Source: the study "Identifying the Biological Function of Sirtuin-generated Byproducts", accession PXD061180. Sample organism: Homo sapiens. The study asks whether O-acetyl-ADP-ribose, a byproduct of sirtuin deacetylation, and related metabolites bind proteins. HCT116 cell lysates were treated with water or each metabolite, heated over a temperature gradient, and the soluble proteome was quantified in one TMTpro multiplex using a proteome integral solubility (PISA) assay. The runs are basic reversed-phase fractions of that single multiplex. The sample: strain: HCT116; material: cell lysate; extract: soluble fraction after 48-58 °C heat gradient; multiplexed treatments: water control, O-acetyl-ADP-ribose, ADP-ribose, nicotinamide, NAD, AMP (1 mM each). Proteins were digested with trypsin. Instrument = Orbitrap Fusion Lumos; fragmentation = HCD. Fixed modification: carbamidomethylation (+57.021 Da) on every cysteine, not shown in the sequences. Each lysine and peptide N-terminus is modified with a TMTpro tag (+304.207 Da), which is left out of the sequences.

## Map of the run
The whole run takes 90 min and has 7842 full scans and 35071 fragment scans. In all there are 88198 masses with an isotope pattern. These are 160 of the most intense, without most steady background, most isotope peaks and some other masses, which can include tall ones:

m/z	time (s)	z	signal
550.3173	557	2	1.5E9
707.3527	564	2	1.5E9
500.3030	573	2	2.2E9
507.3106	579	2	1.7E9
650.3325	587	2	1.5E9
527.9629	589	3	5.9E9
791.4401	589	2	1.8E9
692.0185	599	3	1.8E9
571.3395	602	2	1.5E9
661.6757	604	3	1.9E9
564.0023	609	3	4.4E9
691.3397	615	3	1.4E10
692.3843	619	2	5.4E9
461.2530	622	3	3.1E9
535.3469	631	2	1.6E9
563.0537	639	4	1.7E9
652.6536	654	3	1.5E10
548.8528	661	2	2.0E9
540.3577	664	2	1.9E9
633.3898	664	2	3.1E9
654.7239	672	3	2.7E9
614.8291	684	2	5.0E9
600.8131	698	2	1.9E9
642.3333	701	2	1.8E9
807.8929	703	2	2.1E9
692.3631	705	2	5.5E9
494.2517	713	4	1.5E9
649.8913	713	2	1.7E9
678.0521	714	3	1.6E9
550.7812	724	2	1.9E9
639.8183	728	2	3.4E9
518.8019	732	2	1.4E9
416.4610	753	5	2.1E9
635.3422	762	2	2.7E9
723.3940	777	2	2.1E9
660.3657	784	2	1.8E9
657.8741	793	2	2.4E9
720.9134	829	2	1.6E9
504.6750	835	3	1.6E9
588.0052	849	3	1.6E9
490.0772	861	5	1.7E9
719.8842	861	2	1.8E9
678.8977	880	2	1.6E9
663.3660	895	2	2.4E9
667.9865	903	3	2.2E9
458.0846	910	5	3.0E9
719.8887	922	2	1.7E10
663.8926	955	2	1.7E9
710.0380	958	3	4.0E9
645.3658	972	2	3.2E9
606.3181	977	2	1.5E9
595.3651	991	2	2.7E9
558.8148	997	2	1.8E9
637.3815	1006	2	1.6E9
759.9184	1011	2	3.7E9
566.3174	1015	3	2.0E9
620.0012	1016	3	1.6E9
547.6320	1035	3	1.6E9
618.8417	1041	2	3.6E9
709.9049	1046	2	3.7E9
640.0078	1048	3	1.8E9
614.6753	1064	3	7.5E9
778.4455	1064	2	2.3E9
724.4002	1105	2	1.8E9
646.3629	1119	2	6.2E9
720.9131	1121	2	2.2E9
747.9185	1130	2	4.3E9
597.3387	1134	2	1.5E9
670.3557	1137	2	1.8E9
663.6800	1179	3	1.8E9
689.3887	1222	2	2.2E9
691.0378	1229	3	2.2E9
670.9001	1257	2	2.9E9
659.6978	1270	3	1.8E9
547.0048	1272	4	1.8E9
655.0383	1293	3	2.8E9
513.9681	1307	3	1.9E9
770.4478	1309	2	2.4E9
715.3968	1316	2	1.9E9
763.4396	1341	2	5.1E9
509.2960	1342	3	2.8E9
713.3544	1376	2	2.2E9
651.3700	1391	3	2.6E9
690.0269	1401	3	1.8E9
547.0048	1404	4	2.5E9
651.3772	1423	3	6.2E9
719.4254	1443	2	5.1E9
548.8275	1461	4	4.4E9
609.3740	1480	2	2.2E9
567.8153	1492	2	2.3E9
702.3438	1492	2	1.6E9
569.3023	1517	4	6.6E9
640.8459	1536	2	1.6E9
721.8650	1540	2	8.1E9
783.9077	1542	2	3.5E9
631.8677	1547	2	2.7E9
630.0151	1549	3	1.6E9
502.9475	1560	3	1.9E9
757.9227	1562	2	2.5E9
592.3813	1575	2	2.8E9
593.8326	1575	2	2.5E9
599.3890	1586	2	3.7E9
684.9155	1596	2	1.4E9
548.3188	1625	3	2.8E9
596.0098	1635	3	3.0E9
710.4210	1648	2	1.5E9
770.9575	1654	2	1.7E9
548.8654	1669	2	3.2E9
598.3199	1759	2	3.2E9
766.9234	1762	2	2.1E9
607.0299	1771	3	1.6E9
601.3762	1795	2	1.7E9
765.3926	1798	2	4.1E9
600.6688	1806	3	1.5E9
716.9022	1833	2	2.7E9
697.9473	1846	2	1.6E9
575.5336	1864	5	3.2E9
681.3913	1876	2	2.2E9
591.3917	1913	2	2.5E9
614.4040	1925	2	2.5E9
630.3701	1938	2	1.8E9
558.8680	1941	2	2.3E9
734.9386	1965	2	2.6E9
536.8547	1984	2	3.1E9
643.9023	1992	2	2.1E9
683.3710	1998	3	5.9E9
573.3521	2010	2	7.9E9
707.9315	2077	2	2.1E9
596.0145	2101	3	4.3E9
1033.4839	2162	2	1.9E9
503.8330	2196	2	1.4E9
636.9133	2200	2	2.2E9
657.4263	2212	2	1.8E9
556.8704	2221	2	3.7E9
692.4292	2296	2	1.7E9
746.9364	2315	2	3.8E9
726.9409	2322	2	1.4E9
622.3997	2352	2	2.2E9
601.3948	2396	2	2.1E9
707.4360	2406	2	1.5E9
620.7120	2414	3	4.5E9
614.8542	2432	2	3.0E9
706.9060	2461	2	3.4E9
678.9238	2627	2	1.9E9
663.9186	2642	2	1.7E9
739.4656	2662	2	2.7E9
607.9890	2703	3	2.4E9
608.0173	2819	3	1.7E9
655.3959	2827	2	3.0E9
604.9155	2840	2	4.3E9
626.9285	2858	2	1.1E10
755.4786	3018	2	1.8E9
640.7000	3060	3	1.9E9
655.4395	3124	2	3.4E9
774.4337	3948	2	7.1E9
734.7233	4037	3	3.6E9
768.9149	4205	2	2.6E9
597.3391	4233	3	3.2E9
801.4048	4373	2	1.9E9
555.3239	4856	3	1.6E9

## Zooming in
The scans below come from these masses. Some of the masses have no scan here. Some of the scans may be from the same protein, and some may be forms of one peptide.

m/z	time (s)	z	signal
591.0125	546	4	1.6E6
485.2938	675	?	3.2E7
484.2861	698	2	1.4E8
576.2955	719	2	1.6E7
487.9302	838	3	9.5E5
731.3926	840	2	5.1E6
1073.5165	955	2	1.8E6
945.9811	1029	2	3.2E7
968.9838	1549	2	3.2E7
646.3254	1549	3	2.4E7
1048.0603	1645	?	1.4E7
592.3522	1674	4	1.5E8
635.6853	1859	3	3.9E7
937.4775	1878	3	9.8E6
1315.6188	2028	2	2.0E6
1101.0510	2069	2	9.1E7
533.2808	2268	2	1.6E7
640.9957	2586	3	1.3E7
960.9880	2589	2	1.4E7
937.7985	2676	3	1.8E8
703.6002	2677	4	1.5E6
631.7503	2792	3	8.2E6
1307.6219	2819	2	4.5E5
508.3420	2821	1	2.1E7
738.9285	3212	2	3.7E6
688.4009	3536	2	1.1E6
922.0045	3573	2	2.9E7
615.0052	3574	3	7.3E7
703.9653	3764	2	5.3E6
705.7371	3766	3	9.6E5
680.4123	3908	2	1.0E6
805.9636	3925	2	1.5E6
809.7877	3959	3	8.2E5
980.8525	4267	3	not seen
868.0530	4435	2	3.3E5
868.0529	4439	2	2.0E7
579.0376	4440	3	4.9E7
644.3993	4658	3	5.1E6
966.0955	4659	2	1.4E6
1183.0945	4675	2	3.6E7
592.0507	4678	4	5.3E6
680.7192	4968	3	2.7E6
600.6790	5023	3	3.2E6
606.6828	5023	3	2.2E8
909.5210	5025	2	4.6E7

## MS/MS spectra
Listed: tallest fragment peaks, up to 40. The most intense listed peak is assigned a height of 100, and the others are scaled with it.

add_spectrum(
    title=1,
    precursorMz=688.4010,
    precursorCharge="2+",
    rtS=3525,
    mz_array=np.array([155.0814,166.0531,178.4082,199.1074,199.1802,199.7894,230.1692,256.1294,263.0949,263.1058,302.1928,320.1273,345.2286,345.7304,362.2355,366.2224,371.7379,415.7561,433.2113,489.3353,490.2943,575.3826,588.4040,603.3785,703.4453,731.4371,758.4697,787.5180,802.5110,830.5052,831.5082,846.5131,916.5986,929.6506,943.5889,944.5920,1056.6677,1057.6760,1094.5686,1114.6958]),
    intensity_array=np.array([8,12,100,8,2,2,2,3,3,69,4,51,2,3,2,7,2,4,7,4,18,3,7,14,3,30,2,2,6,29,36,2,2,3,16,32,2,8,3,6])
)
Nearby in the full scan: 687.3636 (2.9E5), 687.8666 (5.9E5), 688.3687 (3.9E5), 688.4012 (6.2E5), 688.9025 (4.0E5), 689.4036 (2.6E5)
Proposed sequence: GQIQVILGPM(ox)
Confidence: very strong
Peak assignments:
155.0814 internal GP
166.0531 y1
199.1074 y2-CH4SO
256.1294 y3-CH4SO
263.1058 y2
320.1273 y3
362.2355 b1
433.2113 y4
490.2943 b2
575.3826 a3
603.3785 b3
703.4453 a4
731.4371 b4
802.5110 a5
830.5052 b5
943.5889 b6
1056.6677 b7

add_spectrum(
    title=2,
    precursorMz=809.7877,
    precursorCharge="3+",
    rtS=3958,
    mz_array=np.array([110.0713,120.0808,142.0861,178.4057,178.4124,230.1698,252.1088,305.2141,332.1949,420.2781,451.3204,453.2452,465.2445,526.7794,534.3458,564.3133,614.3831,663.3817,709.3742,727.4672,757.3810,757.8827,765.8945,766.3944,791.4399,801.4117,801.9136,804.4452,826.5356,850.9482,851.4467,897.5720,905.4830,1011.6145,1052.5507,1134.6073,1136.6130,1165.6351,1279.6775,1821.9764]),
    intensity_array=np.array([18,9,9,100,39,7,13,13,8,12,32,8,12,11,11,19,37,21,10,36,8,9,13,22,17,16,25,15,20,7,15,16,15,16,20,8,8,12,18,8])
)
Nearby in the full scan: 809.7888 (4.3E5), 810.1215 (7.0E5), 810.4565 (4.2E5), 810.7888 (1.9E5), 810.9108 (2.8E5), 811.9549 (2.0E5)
Proposed sequence: CVVQNFINHNAVLYK
Confidence: very strong
Peak assignments:
110.0713 imm(H)
120.0808 imm(F)
252.1088 internal NH
305.2141 tag ion
451.3204 y1
465.2445 b1
564.3133 b2
614.3831 y2
663.3817 b3
727.4672 y3
757.3810 b10-NH3++
757.8827 b10-NH3++ 13C
765.8945 b10++
766.3944 b10++ 13C
791.4399 b4
801.4117 b11++
801.9136 b11++ 13C
826.5356 y4
850.9482 b12++
897.5720 y5
905.4830 b5
1011.6145 y6
1052.5507 b6
1165.6351 b7
1279.6775 b8

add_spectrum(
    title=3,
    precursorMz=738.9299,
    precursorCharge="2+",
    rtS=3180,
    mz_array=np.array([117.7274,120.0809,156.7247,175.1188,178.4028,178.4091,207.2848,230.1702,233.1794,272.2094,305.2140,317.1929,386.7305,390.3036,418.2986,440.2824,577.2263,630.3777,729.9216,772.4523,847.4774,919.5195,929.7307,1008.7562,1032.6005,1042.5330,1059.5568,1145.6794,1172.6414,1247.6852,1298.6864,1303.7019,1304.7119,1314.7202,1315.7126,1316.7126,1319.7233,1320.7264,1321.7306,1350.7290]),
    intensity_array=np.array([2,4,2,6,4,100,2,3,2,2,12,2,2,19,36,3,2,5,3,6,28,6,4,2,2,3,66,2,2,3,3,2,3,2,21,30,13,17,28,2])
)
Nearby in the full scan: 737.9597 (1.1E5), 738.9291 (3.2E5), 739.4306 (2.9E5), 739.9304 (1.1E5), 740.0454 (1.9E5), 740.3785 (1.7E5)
Proposed sequence: IPDAAFIQAAR
Confidence: very strong
Peak assignments:
120.0809 imm(F)
175.1188 y1
305.2140 tag ion
317.1929 y3
390.3036 a1
418.2986 b1
630.3777 b3
729.9216 p-H2O++
772.4523 b5
847.4774 y8
919.5195 b6
1032.6005 b7
1042.5330 y10-NH3
1059.5568 y10

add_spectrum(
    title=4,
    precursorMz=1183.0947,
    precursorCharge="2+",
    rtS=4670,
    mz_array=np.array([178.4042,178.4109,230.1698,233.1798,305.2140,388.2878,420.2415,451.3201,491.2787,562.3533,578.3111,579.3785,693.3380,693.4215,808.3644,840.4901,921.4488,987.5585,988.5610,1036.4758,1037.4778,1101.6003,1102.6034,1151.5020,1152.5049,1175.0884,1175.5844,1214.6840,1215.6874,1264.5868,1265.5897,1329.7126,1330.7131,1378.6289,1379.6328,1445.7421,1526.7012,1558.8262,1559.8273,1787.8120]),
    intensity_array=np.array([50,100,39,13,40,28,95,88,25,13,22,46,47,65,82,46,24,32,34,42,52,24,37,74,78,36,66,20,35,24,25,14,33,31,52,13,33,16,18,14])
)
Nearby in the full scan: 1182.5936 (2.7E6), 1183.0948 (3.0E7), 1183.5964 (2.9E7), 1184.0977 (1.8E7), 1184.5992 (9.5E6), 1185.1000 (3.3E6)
Proposed sequence: DASDDLDDLNFFNQK
Confidence: very strong
Peak assignments:
305.2140 tag ion
420.2415 b1
451.3201 y1
491.2787 b2
562.3533 y2-NH3
578.3111 b3
579.3785 y2
693.3380 b4
693.4215 y3
808.3644 b5
840.4901 y4
921.4488 b6
987.5585 y5
988.5610 y5 13C
1036.4758 b7
1037.4778 b7 13C
1101.6003 y6
1151.5020 b8
1152.5049 b8 13C
1214.6840 y7
1264.5868 b9
1265.5897 b9 13C
1329.7126 y8
1378.6289 b10

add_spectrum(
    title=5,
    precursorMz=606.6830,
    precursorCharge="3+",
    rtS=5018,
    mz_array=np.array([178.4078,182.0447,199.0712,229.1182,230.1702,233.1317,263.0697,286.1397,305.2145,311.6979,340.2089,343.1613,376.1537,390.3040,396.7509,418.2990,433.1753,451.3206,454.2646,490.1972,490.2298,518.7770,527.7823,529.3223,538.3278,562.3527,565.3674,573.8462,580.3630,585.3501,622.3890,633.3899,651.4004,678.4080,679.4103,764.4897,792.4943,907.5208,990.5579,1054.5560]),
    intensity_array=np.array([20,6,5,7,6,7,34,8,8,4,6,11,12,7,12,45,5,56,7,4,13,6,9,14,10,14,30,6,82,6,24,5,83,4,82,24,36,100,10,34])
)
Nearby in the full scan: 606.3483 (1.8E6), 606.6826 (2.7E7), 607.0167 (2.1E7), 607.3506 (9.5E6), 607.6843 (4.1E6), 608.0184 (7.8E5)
Proposed sequence: IFGGLDM(ox)LAEK
Confidence: very strong
Peak assignments:
229.1182 internal LD
263.0697 internal DM(ox)
286.1397 internal GLD
305.2145 tag ion
343.1613 internal GGLD
376.1537 internal LDM(ox)
390.3040 a1
418.2990 b1
433.1753 internal GLDM(ox)
451.3206 y1
562.3527 y2-H2O
565.3674 b2
580.3630 y2
585.3501 p-CH4SO+++
622.3890 b3
633.3899 y3-H2O
651.4004 y3
679.4103 b4
764.4897 y4
792.4943 b5
907.5208 b6
990.5579 b7-CH4SO
1054.5560 b7

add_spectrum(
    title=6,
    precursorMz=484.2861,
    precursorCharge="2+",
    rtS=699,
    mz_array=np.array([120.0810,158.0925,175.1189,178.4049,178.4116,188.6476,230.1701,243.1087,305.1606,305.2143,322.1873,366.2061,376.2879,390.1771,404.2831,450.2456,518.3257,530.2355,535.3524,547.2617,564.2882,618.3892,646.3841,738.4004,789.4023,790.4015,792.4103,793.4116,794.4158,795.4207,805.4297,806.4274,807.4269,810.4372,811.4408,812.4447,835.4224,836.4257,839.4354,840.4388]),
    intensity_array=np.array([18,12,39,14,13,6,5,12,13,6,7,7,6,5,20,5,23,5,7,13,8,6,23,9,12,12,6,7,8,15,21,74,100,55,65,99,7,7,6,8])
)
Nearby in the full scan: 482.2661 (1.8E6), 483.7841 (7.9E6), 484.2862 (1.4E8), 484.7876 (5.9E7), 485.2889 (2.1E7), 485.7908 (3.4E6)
Proposed sequence: unknown

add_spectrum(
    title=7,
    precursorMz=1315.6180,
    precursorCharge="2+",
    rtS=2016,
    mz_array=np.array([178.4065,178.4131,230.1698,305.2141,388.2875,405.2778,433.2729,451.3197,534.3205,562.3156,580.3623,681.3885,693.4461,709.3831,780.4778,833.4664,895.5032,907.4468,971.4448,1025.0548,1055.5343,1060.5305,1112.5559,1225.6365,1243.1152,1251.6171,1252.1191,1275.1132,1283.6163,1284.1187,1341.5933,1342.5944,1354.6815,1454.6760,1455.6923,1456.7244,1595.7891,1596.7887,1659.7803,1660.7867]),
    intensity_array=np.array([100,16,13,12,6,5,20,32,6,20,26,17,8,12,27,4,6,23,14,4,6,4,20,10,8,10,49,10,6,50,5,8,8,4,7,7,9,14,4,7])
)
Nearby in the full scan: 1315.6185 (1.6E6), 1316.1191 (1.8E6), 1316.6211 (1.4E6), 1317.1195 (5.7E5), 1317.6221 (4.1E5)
Proposed sequence: QEFM(ox)DGM(ox)TELGCDSIEK
Confidence: very strong
Peak assignments:
305.2141 tag ion
405.2778 a1
433.2729 b1
451.3197 y1
534.3205 a2
562.3156 b2
580.3623 y2
681.3885 a3
693.4461 y3
709.3831 b3
780.4778 y4
895.5032 y5
907.4468 b5-CH4SO
971.4448 b5
1055.5343 y6
1112.5559 y7
1225.6365 y8
1283.6163 p-CH4SO++
1341.5933 b9-CH4SO
1342.5944 b9-CH4SO 13C
1354.6815 y9
1454.6760 b10-CH4SO
1595.7891 y12-CH4SO
1596.7887 y12-CH4SO 13C
1659.7803 y12
1660.7867 y12 13C

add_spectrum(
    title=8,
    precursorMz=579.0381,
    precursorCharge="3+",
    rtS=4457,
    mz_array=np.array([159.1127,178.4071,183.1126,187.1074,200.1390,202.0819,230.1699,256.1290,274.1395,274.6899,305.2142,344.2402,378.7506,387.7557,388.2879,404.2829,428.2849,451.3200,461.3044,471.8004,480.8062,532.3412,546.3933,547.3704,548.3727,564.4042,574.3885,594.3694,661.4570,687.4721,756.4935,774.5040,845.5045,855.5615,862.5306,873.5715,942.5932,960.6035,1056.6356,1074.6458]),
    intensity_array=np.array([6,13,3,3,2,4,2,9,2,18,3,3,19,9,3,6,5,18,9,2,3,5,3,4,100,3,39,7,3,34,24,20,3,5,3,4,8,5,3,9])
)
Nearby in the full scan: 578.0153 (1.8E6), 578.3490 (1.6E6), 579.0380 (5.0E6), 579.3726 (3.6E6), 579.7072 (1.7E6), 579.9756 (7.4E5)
Proposed sequence: VGLISVSNLPK
Confidence: very strong
Peak assignments:
159.1127 internal SV-CO
187.1074 internal SV
202.0819 internal SN
256.1290 internal SVS-H2O
274.1395 internal SVS
274.6899 y2++
305.2142 tag ion
404.2829 b1
451.3200 y1
461.3044 b2
546.3933 a3
548.3727 y2
574.3885 b3
661.4570 y3
687.4721 b4
756.4935 b5-H2O
774.5040 b5
845.5045 y5-NH3
855.5615 b6-H2O
862.5306 y5
873.5715 b6
942.5932 b7-H2O
960.6035 b7
1056.6356 b8-H2O
1074.6458 b8

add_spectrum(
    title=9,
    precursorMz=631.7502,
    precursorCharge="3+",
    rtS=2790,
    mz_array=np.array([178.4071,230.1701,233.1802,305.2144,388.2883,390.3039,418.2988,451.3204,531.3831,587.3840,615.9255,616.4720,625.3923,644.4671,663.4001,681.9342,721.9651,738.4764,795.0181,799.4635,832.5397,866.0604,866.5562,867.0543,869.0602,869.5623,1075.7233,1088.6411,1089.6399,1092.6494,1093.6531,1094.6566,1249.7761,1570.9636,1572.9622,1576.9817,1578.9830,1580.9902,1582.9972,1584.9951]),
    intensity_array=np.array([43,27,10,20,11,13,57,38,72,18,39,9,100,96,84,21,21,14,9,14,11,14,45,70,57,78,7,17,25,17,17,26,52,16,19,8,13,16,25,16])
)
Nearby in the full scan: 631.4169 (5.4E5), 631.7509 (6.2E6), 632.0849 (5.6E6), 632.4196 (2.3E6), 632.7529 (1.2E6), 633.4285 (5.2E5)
Proposed sequence: LLLPGKPDK
Confidence: very strong
Peak assignments:
305.2144 tag ion
390.3039 a1
418.2988 b1
451.3204 y1
531.3831 b2
587.3840 internal PGK
615.9255 b6++
616.4720 a3
625.3923 y6++
644.4671 b3
663.4001 y3
681.9342 y7++
721.9651 b8++
738.4764 y8++
799.4635 internal PGKPD
1249.7761 y6

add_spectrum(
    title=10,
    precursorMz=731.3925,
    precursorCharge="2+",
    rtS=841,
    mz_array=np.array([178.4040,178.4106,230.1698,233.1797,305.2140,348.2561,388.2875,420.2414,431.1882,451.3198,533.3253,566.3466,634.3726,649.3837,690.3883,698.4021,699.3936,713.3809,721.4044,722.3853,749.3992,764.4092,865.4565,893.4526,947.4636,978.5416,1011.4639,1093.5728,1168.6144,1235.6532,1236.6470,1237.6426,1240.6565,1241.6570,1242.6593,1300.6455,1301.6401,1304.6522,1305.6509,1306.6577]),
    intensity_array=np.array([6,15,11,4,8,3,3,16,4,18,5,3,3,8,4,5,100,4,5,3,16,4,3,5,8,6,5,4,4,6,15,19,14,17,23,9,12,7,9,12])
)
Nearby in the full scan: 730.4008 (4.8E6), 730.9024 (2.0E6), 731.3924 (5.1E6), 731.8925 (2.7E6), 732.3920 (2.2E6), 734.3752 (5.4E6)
Proposed sequence: DLTDM(ox)DK
Confidence: very strong
Peak assignments:
305.2140 tag ion
420.2414 b1
451.3198 y1
533.3253 b2
566.3466 y2
634.3726 b3
649.3837 y3-CH4SO
699.3936 p-CH4SO++
713.3809 y3
721.4044 a4
722.3853 p-H2O++
749.3992 b4
764.4092 y4-CH4SO
865.4565 y5-CH4SO
947.4636 b6-CH4SO
978.5416 y6-CH4SO
1011.4639 b6

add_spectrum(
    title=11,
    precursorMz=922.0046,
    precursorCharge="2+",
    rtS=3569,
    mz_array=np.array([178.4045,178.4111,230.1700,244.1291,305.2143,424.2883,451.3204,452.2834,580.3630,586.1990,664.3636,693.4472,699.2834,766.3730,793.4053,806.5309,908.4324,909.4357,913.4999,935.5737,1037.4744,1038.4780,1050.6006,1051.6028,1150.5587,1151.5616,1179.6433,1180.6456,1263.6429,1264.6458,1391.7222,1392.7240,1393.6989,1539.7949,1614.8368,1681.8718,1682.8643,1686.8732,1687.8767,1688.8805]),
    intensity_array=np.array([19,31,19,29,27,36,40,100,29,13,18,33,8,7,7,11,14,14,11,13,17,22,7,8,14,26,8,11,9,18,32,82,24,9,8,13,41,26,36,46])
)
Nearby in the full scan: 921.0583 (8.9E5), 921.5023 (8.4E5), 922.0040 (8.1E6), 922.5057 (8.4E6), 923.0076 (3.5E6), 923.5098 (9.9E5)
Proposed sequence: FPDEDEILEK
Confidence: very strong
Peak assignments:
305.2143 tag ion
424.2883 a1
451.3204 y1
452.2834 b1
580.3630 y2
586.1990 internal PDEDE
664.3636 b3
693.4472 y3
699.2834 internal PDEDEI
793.4053 b4
806.5309 y4
908.4324 b5
909.4357 b5 13C
935.5737 y5
1037.4744 b6
1038.4780 b6 13C
1050.6006 y6
1051.6028 y6 13C
1150.5587 b7
1179.6433 y7
1263.6429 b8
1391.7222 y9

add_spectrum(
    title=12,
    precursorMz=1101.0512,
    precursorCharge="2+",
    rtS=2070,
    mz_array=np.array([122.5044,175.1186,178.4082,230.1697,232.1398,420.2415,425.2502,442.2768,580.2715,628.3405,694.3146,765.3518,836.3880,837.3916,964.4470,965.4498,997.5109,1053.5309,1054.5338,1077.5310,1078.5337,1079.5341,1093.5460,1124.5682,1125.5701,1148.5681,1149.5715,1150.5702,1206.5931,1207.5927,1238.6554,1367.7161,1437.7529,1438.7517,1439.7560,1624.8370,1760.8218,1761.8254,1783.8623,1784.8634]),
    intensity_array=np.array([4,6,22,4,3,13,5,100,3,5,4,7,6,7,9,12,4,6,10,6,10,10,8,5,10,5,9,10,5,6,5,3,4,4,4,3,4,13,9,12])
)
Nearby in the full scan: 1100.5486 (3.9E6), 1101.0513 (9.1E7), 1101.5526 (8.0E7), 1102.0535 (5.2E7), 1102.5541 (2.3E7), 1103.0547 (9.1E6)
Proposed sequence: DCGGAAQLAGPAAEADPLGR
Confidence: very strong
Peak assignments:
175.1186 y1
232.1398 y2
420.2415 b1
425.2502 y4-NH3
442.2768 y4
580.2715 b2
628.3405 y6
694.3146 b4
765.3518 b5
836.3880 b6
964.4470 b7
1053.5309 y11
1077.5310 b8
1124.5682 y12
1148.5681 b9

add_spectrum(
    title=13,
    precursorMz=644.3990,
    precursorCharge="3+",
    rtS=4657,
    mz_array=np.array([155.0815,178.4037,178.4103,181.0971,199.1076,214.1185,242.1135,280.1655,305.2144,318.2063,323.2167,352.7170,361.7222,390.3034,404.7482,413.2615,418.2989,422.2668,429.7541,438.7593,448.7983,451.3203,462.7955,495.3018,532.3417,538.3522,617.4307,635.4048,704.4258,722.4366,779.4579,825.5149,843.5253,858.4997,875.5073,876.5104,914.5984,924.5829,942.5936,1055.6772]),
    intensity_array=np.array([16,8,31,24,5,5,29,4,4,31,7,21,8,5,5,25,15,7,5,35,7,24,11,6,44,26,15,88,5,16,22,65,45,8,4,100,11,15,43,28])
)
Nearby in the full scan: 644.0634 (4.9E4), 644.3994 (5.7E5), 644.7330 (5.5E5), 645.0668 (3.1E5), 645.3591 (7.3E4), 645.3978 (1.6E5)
Proposed sequence: INLPTVLPGSPSK
Confidence: very strong
Peak assignments:
155.0815 internal PG
181.0971 internal PT-H2O
199.1076 internal PT
242.1135 internal PGS
305.2144 tag ion
318.2063 y3++
352.7170 y4-H2O++
361.7222 y4++
390.3034 a1
418.2989 b1
429.7541 y6-H2O++
438.7593 y6++
451.3203 y1
495.3018 y7++
532.3417 b2
538.3522 y2
617.4307 a3
635.4048 y3
704.4258 y4-H2O
722.4366 y4
779.4579 y5
825.5149 b5-H2O
843.5253 b5
858.4997 y6-H2O
876.5104 y6
914.5984 a6
924.5829 b6-H2O
942.5936 b6
1055.6772 b7

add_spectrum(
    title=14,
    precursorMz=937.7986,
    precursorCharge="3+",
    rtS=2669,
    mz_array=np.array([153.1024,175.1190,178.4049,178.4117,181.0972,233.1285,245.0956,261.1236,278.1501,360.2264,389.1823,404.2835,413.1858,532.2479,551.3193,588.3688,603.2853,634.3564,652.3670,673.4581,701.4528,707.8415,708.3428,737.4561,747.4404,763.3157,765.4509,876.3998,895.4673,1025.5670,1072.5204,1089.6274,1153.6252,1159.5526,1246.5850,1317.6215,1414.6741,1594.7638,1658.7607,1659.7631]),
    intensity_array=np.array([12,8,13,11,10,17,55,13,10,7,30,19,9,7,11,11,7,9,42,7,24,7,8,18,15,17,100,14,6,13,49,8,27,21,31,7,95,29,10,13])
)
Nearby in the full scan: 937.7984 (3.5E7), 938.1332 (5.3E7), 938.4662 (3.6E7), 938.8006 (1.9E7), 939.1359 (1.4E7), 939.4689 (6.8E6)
Proposed sequence: VM(ox)TIPYQPM(ox)PASSPVICAGGQDR
Confidence: very strong
Peak assignments:
175.1190 y1
233.1285 internal PY-CO
245.0956 internal PM(ox)
261.1236 internal PY
389.1823 internal PYQ
404.2835 b1
413.1858 internal PM(ox)PA
532.2479 y5
551.3193 b2
588.3688 b3-CH4SO
603.2853 y6
634.3564 b3-H2O
652.3670 b3
701.4528 b4-CH4SO
707.8415 y14++
708.3428 y14++ 13C
737.4561 a4
747.4404 b4-H2O
763.3157 y7
765.4509 b4
876.3998 y8
1025.5670 b6
1072.5204 y10
1089.6274 b7-CH4SO
1153.6252 b7
1159.5526 y11
1246.5850 y12
1317.6215 y13
1414.6741 y14
1594.7638 y16-CH4SO
1658.7607 y16
1659.7631 y16 13C

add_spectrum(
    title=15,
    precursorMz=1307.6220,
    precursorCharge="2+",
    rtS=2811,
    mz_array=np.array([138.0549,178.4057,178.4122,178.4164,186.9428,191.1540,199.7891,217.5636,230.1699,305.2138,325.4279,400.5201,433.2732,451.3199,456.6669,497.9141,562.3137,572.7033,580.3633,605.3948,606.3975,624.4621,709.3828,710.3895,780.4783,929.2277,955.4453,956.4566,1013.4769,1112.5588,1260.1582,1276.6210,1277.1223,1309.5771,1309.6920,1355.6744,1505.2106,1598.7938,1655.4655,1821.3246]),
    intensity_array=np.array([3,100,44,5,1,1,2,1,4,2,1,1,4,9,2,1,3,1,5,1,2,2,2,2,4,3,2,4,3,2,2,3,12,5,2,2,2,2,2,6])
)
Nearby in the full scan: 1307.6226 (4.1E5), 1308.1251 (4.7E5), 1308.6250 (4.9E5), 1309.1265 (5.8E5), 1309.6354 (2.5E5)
Compared with scan 7, this peptide measures about 15.99 Da lighter. The peaks in common include scan 7's b1, b2, b3, y1, y2, y4 and y7. Shifted by that mass: scan 7's b5 to 955.4453.
Proposed sequence: QEFMDGM(ox)TELGCDSIEK
Confidence: moderate
Lower-ranked matches: QEFM(ox)DGMTELGCDSIEK - very weak
Peak assignments for the leading candidate:
305.2138 tag ion
433.2732 b1
451.3199 y1
562.3137 b2
580.3633 y2
709.3828 b3
780.4783 y4
955.4453 b5
1112.5588 y7

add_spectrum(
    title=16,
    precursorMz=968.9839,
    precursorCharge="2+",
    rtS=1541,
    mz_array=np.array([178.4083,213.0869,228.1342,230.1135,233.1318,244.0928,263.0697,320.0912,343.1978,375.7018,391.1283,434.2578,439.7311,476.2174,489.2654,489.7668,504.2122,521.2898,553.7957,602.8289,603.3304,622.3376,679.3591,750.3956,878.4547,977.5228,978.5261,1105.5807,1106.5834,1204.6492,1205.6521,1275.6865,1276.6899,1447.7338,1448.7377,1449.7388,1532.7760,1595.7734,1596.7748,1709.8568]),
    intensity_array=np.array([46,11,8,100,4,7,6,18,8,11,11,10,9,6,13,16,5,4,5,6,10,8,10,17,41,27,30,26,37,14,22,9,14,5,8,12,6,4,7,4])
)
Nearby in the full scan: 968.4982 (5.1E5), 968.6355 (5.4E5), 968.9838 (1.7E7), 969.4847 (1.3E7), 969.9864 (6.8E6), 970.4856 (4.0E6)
Proposed sequence: ESTGAQVQVAGDM(ox)LPN
Confidence: very strong
Peak assignments:
213.0869 y2-NH3
228.1342 internal QV
230.1135 y2
244.0928 internal AGD
263.0697 internal DM(ox)
320.0912 internal GDM(ox)
343.1978 y3
391.1283 internal AGDM(ox)
434.2578 b1
521.2898 b2
622.3376 b3
679.3591 b4
750.3956 b5
878.4547 b6
977.5228 b7
978.5261 b7 13C
1105.5807 b8
1204.6492 b9
1275.6865 b10
1276.6899 b10 13C
1447.7338 b12
1448.7377 b12 13C
1449.7388 b12 13C2

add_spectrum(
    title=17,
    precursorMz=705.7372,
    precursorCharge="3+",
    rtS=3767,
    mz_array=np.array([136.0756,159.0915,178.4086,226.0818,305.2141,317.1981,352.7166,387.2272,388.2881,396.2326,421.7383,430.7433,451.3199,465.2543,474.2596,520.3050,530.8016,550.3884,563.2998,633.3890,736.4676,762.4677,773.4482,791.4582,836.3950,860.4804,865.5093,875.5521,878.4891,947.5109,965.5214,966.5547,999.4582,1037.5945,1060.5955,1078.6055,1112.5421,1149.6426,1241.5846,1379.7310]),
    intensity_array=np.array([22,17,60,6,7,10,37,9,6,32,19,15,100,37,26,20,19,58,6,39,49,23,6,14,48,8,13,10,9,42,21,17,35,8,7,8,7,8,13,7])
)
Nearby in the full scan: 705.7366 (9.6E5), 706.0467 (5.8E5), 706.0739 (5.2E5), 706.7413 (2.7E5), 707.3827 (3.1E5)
Proposed sequence: GSAIASSSLATEWVK
Confidence: very strong
Peak assignments:
159.0915 imm(W)
305.2141 tag ion
451.3199 y1
520.3050 b3
550.3884 y2
633.3890 b4
736.4676 y3
773.4482 b6-H2O
791.4582 b6
860.4804 b7-H2O
865.5093 y4
878.4891 b7
947.5109 b8-H2O
965.5214 b8
966.5547 y5
1037.5945 y6
1060.5955 b9-H2O
1078.6055 b9
1149.6426 b10
1379.7310 b12

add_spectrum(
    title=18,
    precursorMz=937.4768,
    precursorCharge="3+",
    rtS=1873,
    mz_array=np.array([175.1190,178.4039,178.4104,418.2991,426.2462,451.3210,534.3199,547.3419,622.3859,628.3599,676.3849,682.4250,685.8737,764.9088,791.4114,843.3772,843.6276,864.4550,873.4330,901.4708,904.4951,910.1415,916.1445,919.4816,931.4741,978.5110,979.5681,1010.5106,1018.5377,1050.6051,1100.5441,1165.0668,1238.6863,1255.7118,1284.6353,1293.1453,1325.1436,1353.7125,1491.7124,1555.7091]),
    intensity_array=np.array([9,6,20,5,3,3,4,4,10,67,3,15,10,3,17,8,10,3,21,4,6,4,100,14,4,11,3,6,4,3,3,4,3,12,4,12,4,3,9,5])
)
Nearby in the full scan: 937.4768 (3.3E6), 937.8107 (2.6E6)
Proposed sequence: LEEDINSSM(ox)TN(deam)STAASRPPVTLR
Confidence: very strong
Peak assignments:
175.1190 y1
418.2991 b1
534.3199 y10++
547.3419 b2
628.3599 y12++
676.3849 b3
682.4250 y6
685.8737 y13++
791.4114 b4
904.4951 b5
916.1445 p-CH4SO+++
931.4741 p-H2O+++
978.5110 y19-CH4SO++
979.5681 y9-NH3
1010.5106 y19++
1018.5377 b6
1050.6051 y10-NH3
1238.6863 y12-NH3
1255.7118 y12
1353.7125 y13-NH3
1491.7124 b11-CH4SO
1555.7091 b11

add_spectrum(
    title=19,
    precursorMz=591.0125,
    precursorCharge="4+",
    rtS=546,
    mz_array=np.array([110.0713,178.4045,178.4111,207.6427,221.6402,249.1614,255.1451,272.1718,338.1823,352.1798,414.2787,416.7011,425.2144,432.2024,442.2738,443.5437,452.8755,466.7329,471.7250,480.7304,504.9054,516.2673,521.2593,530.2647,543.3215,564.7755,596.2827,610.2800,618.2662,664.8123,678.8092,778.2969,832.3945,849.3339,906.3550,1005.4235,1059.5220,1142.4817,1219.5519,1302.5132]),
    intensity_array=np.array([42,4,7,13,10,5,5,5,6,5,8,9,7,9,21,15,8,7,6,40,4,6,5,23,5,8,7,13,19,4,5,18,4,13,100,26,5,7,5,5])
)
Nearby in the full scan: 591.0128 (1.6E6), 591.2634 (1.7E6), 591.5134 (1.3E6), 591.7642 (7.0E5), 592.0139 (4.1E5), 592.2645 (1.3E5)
Proposed sequence: HTCEQVCHVGACGECPR
Confidence: very strong
Peak assignments:
110.0713 imm(H)
221.6402 b1++
255.1451 y2-NH3
272.1718 y2
352.1798 b3++
414.2787 a1
416.7011 b4++
432.2024 y3
442.2738 b1
452.8755 b8+++
471.7250 b5-H2O++
480.7304 b5++
504.9054 b10+++
521.2593 b6-H2O++
530.2647 b6++
543.3215 b2
610.2800 b7++
618.2662 y5
678.8092 b8++
778.2969 y6
832.3945 b4
849.3339 y7
906.3550 y8
1005.4235 y9
1059.5220 b6
1142.4817 y10
1219.5519 b7
1302.5132 y11

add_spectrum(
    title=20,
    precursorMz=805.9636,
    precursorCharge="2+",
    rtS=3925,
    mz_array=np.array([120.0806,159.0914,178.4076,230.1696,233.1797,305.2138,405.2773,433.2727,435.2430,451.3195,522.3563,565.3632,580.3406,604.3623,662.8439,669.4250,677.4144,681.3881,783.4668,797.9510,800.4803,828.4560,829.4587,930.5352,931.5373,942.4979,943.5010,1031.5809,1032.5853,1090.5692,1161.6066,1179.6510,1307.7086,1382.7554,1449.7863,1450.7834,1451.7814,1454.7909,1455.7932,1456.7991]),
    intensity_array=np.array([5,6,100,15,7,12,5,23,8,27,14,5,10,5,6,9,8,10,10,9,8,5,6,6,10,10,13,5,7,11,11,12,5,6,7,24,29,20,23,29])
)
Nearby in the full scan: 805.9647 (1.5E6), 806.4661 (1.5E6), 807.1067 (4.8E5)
Proposed sequence: QFTFNFAK
Confidence: very strong
Peak assignments:
120.0806 imm(F)
305.2138 tag ion
405.2773 a1
433.2727 b1
451.3195 y1
522.3563 y2
580.3406 b2
669.4250 y3
681.3881 b3
783.4668 y4
828.4560 b4
930.5352 y5
942.4979 b5
1031.5809 y6

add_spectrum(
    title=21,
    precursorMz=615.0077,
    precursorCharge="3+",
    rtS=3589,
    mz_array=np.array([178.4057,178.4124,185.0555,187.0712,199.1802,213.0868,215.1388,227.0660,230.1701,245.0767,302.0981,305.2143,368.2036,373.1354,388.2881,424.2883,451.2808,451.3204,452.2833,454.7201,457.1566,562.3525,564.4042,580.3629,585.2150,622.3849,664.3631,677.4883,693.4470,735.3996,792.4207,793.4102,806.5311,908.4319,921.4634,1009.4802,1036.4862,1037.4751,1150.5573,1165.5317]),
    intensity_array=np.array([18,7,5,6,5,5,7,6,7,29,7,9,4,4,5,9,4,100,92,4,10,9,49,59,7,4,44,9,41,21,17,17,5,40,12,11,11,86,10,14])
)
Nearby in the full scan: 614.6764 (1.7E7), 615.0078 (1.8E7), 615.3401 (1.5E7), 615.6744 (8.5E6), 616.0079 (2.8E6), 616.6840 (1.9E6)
Same neutral mass as scan 11, at another charge and at about the same time. Shared peaks include scan 11's b4, b5, b6, b7, y1, y2, y3 and y4.
Proposed sequence: FPDEDEILEK
Confidence: strong
Peak assignments:
213.0868 internal PD
227.0660 internal DE-H2O
245.0767 internal DE
305.2143 tag ion
424.2883 a1
451.3204 y1
452.2833 b1
457.1566 internal PDED
562.3525 y2-H2O
580.3629 y2
664.3631 b3
693.4470 y3
793.4102 b4
806.5311 y4
908.4319 b5
1009.4802 a6
1037.4751 b6
1150.5573 b7

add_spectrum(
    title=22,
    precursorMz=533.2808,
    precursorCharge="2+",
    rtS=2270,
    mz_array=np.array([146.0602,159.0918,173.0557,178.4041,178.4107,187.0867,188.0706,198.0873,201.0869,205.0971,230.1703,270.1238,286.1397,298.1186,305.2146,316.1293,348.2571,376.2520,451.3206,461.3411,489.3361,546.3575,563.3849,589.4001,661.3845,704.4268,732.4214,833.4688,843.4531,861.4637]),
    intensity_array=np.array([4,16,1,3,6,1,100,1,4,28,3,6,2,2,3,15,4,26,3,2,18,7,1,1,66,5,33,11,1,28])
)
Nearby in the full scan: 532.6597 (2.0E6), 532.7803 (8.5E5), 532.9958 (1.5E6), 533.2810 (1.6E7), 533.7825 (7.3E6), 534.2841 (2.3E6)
Proposed sequence: AIGDAEW
Confidence: very strong
Peak assignments:
159.0918 imm(W)
173.0557 internal GD
187.0867 y1-H2O
201.0869 internal AE
205.0971 y1
286.1397 internal IGD
305.2146 tag ion
316.1293 y2-H2O
348.2571 a1
376.2520 b1
461.3411 a2
489.3361 b2
546.3575 b3
661.3845 b4
704.4268 a5
732.4214 b5
833.4688 a6
843.4531 b6-H2O
861.4637 b6

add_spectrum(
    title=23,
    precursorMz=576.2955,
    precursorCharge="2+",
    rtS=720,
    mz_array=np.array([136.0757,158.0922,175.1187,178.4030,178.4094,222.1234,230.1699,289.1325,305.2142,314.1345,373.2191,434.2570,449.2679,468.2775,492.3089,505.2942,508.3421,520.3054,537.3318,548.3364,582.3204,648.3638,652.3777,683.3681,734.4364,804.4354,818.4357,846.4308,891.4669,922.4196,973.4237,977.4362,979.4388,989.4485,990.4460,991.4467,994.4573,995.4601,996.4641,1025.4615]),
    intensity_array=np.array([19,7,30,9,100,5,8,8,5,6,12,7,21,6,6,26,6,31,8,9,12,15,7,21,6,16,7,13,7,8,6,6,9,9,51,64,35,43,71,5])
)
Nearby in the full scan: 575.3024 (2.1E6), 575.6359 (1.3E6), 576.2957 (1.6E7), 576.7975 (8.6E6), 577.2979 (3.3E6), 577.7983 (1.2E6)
Proposed sequence: unassigned

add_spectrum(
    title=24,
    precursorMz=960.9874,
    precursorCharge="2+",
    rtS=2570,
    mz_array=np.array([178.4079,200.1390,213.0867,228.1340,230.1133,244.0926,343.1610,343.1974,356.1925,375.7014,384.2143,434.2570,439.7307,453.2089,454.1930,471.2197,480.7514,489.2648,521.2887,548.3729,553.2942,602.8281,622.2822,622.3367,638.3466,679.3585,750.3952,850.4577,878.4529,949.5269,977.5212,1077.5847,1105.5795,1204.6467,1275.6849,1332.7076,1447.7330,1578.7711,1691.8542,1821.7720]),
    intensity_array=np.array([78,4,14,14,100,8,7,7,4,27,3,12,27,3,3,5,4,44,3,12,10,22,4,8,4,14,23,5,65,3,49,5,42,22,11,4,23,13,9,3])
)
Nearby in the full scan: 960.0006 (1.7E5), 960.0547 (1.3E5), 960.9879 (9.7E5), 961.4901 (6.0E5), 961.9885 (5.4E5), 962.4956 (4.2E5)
Against scan 16, the neutral mass is about 15.99 Da lighter. Shared peaks include that scan's b6, b7, b8, b9, b10, b12, y2 and y3.
Proposed sequence: ESTGAQVQVAGDMLPN
Confidence: very strong
Peak assignments:
200.1390 internal QV-CO
213.0867 y2-NH3
228.1340 internal QV
230.1133 y2
244.0926 internal AGD
343.1610 internal VAGD
343.1974 y3
356.1925 internal QVQ
434.2570 b1
521.2887 b2
622.3367 b3
679.3585 b4
750.3952 b5
850.4577 a6
878.4529 b6
949.5269 a7
977.5212 b7
1077.5847 a8
1105.5795 b8
1204.6467 b9
1275.6849 b10
1332.7076 b11
1447.7330 b12
1578.7711 b13
1691.8542 b14

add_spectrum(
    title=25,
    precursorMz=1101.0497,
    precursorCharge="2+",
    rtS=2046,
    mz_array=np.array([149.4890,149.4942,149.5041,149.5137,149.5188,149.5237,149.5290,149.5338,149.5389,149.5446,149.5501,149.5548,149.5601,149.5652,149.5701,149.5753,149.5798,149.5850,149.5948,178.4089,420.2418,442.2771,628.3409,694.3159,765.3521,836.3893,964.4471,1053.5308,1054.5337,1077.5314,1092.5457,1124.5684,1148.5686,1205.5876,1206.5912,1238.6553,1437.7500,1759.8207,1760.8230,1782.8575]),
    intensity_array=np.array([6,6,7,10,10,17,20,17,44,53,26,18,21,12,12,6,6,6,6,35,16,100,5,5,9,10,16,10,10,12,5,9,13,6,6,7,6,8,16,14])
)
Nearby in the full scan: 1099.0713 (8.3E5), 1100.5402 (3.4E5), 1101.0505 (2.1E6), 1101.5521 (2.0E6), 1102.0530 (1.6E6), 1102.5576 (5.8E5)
Same precursor as scan 12 and at about the same time. The peaks in common include scan 12's b6, b7, b8, b9, y4, y6, y11 and y12.
Proposed sequence: DCGGAAQLAGPAAEADPLGR
Confidence: very strong
Peak assignments:
420.2418 b1
442.2771 y4
628.3409 y6
694.3159 b4
765.3521 b5
836.3893 b6
964.4471 b7
1053.5308 y11
1054.5337 y11 13C
1077.5314 b8
1092.5457 p-NH3++
1124.5684 y12
1148.5686 b9
1205.5876 b10
1206.5912 b10 13C
1759.8207 b16
1760.8230 b16 13C

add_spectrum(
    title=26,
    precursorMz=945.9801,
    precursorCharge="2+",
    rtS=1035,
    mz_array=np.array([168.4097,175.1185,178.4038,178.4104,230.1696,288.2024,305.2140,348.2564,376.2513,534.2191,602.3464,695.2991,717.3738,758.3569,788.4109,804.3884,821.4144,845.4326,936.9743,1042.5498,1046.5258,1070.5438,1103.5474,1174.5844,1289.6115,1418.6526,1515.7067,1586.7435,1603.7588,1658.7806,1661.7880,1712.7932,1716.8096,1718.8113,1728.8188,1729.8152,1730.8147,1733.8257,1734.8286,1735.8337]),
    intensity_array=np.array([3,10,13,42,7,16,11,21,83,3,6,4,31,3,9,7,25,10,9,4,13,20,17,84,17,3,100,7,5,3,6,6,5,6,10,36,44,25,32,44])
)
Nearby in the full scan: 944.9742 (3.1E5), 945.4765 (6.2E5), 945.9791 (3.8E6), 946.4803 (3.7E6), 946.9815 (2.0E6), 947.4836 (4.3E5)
Proposed sequence: APEDAGPQPGSYEIR
Confidence: very strong
Peak assignments:
175.1185 y1
288.2024 y2
305.2140 tag ion
348.2564 a1
376.2513 b1
534.2191 internal PGSYE
602.3464 b3
717.3738 b4
758.3569 y14++
788.4109 b5
804.3884 y7-NH3
821.4144 y7
845.4326 b6
936.9743 p-H2O++
1042.5498 a8
1046.5258 y9
1070.5438 b8
1103.5474 y10
1174.5844 y11
1289.6115 y12
1418.6526 y13
1515.7067 y14
1603.7588 b13

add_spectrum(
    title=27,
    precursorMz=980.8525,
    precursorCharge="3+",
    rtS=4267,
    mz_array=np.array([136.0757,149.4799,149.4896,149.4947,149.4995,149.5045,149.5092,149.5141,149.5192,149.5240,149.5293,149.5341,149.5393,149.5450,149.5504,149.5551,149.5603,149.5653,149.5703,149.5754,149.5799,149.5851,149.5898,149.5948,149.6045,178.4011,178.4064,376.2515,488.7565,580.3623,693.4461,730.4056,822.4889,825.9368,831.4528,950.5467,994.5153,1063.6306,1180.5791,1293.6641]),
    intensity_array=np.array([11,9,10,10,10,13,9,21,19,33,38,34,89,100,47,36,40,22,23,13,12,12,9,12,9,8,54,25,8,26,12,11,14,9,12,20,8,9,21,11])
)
Proposed sequence: unknown

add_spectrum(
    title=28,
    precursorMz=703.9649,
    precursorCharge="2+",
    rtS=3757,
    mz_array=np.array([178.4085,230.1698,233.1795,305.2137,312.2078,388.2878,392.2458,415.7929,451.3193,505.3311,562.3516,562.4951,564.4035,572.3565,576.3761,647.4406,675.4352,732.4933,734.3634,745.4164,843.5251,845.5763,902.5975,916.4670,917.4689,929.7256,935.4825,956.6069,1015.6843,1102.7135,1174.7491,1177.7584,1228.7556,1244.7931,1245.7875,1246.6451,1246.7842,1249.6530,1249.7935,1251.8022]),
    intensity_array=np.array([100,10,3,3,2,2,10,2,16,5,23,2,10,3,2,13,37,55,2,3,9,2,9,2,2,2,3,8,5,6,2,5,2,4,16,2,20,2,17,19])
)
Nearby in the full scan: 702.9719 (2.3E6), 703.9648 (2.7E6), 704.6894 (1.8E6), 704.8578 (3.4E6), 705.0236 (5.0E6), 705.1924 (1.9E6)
Proposed sequence: SLGLPALK
Confidence: very strong
Peak assignments:
305.2137 tag ion
392.2458 b1
451.3193 y1
505.3311 b2
562.3516 b3
564.4035 y2
647.4406 a4
675.4352 b4
732.4933 y4
843.5251 b6
845.5763 y5
902.5975 y6
956.6069 b7
1015.6843 y7

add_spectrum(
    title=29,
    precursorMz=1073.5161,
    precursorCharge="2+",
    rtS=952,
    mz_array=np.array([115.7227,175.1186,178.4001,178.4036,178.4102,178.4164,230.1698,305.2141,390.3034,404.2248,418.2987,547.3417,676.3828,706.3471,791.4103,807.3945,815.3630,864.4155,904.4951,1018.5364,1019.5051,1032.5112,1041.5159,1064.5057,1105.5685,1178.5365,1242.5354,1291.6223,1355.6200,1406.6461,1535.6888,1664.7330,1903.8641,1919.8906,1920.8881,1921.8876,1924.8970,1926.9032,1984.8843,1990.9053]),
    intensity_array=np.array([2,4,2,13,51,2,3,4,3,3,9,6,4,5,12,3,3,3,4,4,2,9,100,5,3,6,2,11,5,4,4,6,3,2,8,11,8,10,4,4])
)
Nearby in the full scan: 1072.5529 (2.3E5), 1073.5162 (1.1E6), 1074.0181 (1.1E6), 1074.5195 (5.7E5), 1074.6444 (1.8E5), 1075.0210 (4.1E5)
Relative to scan 18, this peptide measures about 664.39 Da lighter. Shared peaks include scan 18's b1, b2, b3, b4, b5, b6 and y1.
Proposed sequence: LEEDINSSM(ox)TNSTAASR
Confidence: very strong
Peak assignments:
175.1186 y1
305.2141 tag ion
390.3034 a1
404.2248 y4
418.2987 b1
547.3417 b2
676.3828 b3
706.3471 y7
791.4103 b4
807.3945 y8
904.4951 b5
1018.5364 b6
1041.5159 p-CH4SO++
1064.5057 p-H2O++
1105.5685 b7
1178.5365 y12-CH4SO
1242.5354 y12
1291.6223 y13-CH4SO
1355.6200 y13
1406.6461 y14-CH4SO
1535.6888 y15-CH4SO
1664.7330 y16-CH4SO

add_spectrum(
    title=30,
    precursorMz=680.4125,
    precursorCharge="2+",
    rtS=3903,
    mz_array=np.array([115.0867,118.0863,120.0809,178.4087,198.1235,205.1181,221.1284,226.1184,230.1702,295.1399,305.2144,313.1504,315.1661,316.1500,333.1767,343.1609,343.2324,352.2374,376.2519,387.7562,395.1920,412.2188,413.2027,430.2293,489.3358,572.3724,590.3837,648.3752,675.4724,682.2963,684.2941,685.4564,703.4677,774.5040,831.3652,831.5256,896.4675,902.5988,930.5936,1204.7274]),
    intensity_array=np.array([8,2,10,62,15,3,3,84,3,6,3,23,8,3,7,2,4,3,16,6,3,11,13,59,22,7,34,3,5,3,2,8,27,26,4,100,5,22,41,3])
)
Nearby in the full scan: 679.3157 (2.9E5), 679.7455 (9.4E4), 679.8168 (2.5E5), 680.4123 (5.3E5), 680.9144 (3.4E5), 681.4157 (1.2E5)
Proposed sequence: AITIAGVPQSV
Confidence: very strong
Peak assignments:
118.0863 y1
198.1235 internal PQ-CO
205.1181 y2
226.1184 internal PQ
295.1399 internal PQS-H2O
305.2144 tag ion
313.1504 internal PQS
315.1661 y3-H2O
316.1500 y3-NH3
333.1767 y3
376.2519 b1
412.2188 y4-H2O
413.2027 y4-NH3
430.2293 y4
489.3358 b2
572.3724 b3-H2O
590.3837 b3
675.4724 a4
685.4564 b4-H2O
703.4677 b4
774.5040 b5
831.5256 b6
902.5988 a7
930.5936 b7

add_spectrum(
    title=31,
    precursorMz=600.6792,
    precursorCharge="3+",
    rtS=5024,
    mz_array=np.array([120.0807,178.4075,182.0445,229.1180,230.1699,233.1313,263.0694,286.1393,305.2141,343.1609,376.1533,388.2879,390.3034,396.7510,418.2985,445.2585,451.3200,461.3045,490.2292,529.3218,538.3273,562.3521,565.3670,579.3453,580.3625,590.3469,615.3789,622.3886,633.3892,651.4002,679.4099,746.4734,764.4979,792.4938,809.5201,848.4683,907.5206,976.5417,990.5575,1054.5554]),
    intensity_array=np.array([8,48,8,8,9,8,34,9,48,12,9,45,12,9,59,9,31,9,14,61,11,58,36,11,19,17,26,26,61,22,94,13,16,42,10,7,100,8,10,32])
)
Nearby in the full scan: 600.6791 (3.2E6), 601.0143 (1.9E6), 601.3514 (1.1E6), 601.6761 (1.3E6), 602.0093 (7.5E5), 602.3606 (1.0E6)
Proposed sequence: no reliable match

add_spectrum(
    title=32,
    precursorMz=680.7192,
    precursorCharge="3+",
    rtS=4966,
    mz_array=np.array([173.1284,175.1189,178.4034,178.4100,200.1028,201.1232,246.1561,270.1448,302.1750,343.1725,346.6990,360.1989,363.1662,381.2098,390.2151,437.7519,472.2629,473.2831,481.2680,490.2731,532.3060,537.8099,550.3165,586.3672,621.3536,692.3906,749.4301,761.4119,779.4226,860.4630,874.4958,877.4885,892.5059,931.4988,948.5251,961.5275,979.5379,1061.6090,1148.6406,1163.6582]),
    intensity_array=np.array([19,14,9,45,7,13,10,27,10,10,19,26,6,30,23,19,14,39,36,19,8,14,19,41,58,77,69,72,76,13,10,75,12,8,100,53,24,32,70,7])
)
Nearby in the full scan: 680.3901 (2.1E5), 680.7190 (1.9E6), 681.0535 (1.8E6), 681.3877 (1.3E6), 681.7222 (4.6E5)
Proposed sequence: TGSAASISLAQYLINAR
Confidence: very strong
Peak assignments:
173.1284 internal SI-CO
175.1189 y1
200.1028 internal AQ
201.1232 internal SI
246.1561 y2
343.1725 y3-NH3
360.1989 y3
363.1662 internal AQY
473.2831 y4
532.3060 b3-H2O
550.3165 b3
586.3672 y5
621.3536 b4
692.3906 b5
749.4301 y6
761.4119 b6-H2O
779.4226 b6
860.4630 y7-NH3
874.4958 b7-H2O
877.4885 y7
892.5059 b7
931.4988 y8-NH3
948.5251 y8
961.5275 b8-H2O
979.5379 b8
1061.6090 y9
1148.6406 y10
1163.6582 b10

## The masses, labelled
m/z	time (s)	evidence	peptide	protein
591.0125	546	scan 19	HTCEQVCHVGACGECPR	NFXL1
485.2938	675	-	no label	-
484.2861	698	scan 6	no label	-
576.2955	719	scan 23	no label	-
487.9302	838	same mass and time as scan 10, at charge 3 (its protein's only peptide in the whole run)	DLTDM(ox)DK	CDC27 (rests on one peptide)
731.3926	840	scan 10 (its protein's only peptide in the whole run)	DLTDM(ox)DK	CDC27 (rests on one peptide)
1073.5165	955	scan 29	LEEDINSSM(ox)TNSTAASR	PCBP1
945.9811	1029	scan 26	APEDAGPQPGSYEIR	HEBP2
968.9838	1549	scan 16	ESTGAQVQVAGDM(ox)LPN	PCBP1 (or a close relative)
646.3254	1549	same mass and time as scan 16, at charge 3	ESTGAQVQVAGDM(ox)LPN	PCBP1 (or a close relative)
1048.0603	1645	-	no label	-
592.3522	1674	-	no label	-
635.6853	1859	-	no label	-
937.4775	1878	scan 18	LEEDINSSM(ox)TN(deam)STAASRPPVTLR	PCBP1
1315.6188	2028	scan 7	QEFM(ox)DGM(ox)TELGCDSIEK	DCUN1D1
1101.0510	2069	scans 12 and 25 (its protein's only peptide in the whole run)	DCGGAAQLAGPAAEADPLGR	RNF114 (rests on one peptide)
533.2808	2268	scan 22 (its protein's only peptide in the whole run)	AIGDAEW	GTF2A1 (or a close relative) (rests on one peptide)
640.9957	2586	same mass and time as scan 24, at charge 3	ESTGAQVQVAGDMLPN	PCBP1 (or a close relative)
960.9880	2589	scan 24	ESTGAQVQVAGDMLPN	PCBP1 (or a close relative)
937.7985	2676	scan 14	VM(ox)TIPYQPM(ox)PASSPVICAGGQDR	PCBP1
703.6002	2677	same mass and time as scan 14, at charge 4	VM(ox)TIPYQPM(ox)PASSPVICAGGQDR	PCBP1
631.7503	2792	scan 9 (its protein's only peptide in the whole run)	LLLPGKPDK	ARHGEF10L (rests on one peptide)
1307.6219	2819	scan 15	QEFMDGM(ox)TELGCDSIEK (site uncertain)	DCUN1D1
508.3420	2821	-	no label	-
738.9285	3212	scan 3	IPDAAFIQAAR	GCFC2
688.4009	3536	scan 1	GQIQVILGPM(ox)	TK1
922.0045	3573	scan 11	FPDEDEILEK	EIF2S2
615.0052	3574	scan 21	FPDEDEILEK	EIF2S2
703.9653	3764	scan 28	SLGLPALK	ARL1
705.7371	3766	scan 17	GSAIASSSLATEWVK	ISCU
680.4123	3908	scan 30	AITIAGVPQSV	PCBP1
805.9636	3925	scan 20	QFTFNFAK	DCUN1D1
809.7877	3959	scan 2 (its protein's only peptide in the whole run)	CVVQNFINHNAVLYK	ITPK1 (rests on one peptide)
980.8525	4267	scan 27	no label	-
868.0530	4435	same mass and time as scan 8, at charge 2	VGLISVSNLPK	ANP32B
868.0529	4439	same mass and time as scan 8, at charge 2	VGLISVSNLPK	ANP32B
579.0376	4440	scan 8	VGLISVSNLPK	ANP32B
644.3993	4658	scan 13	INLPTVLPGSPSK	TK1
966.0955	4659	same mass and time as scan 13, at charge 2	INLPTVLPGSPSK	TK1
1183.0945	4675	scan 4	DASDDLDDLNFFNQK	EIF2S2
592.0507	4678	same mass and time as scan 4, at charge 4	DASDDLDDLNFFNQK	EIF2S2
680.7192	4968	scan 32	TGSAASISLAQYLINAR	PCBP1
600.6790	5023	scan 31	no label	-
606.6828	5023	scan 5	IFGGLDM(ox)LAEK	ANP32B
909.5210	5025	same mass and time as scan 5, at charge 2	IFGGLDM(ox)LAEK	ANP32B

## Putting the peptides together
- Scans 1 and 13: 2 peptides of Thymidine kinase, cytosolic (TK1, P04183). These scans cover residues 4-16 and 19-28 of its 234 residues.
- Scans 4, 11 and 21: 2 peptides of Eukaryotic translation initiation factor 2 subunit 2 (EIF2S2, P20042). These scans cover residues 65-79 and 133-142 of its 333 residues.
- Scans 5 and 8: 2 peptides of Acidic leucine-rich nuclear phosphoprotein 32 family member B (ANP32B, Q92688). These scans cover residues 52-62 and 76-86 of its 251 residues.
- Scans 7, 15 and 20: 2 peptides of DCN1-like protein 1 (DCUN1D1, Q96GG9). These scans cover residues 120-136 and 159-166 of its 259 residues.
- Scans 14, 16, 18, 24, 29, 30 and 32: 6 peptides of Poly(rC)-binding protein 1 (PCBP1, Q15365). These scans cover residues 79-101, 125-140, 145-155, 178-200 and 330-346 of its 356 residues. 1 of the peptides could also come from a close relative.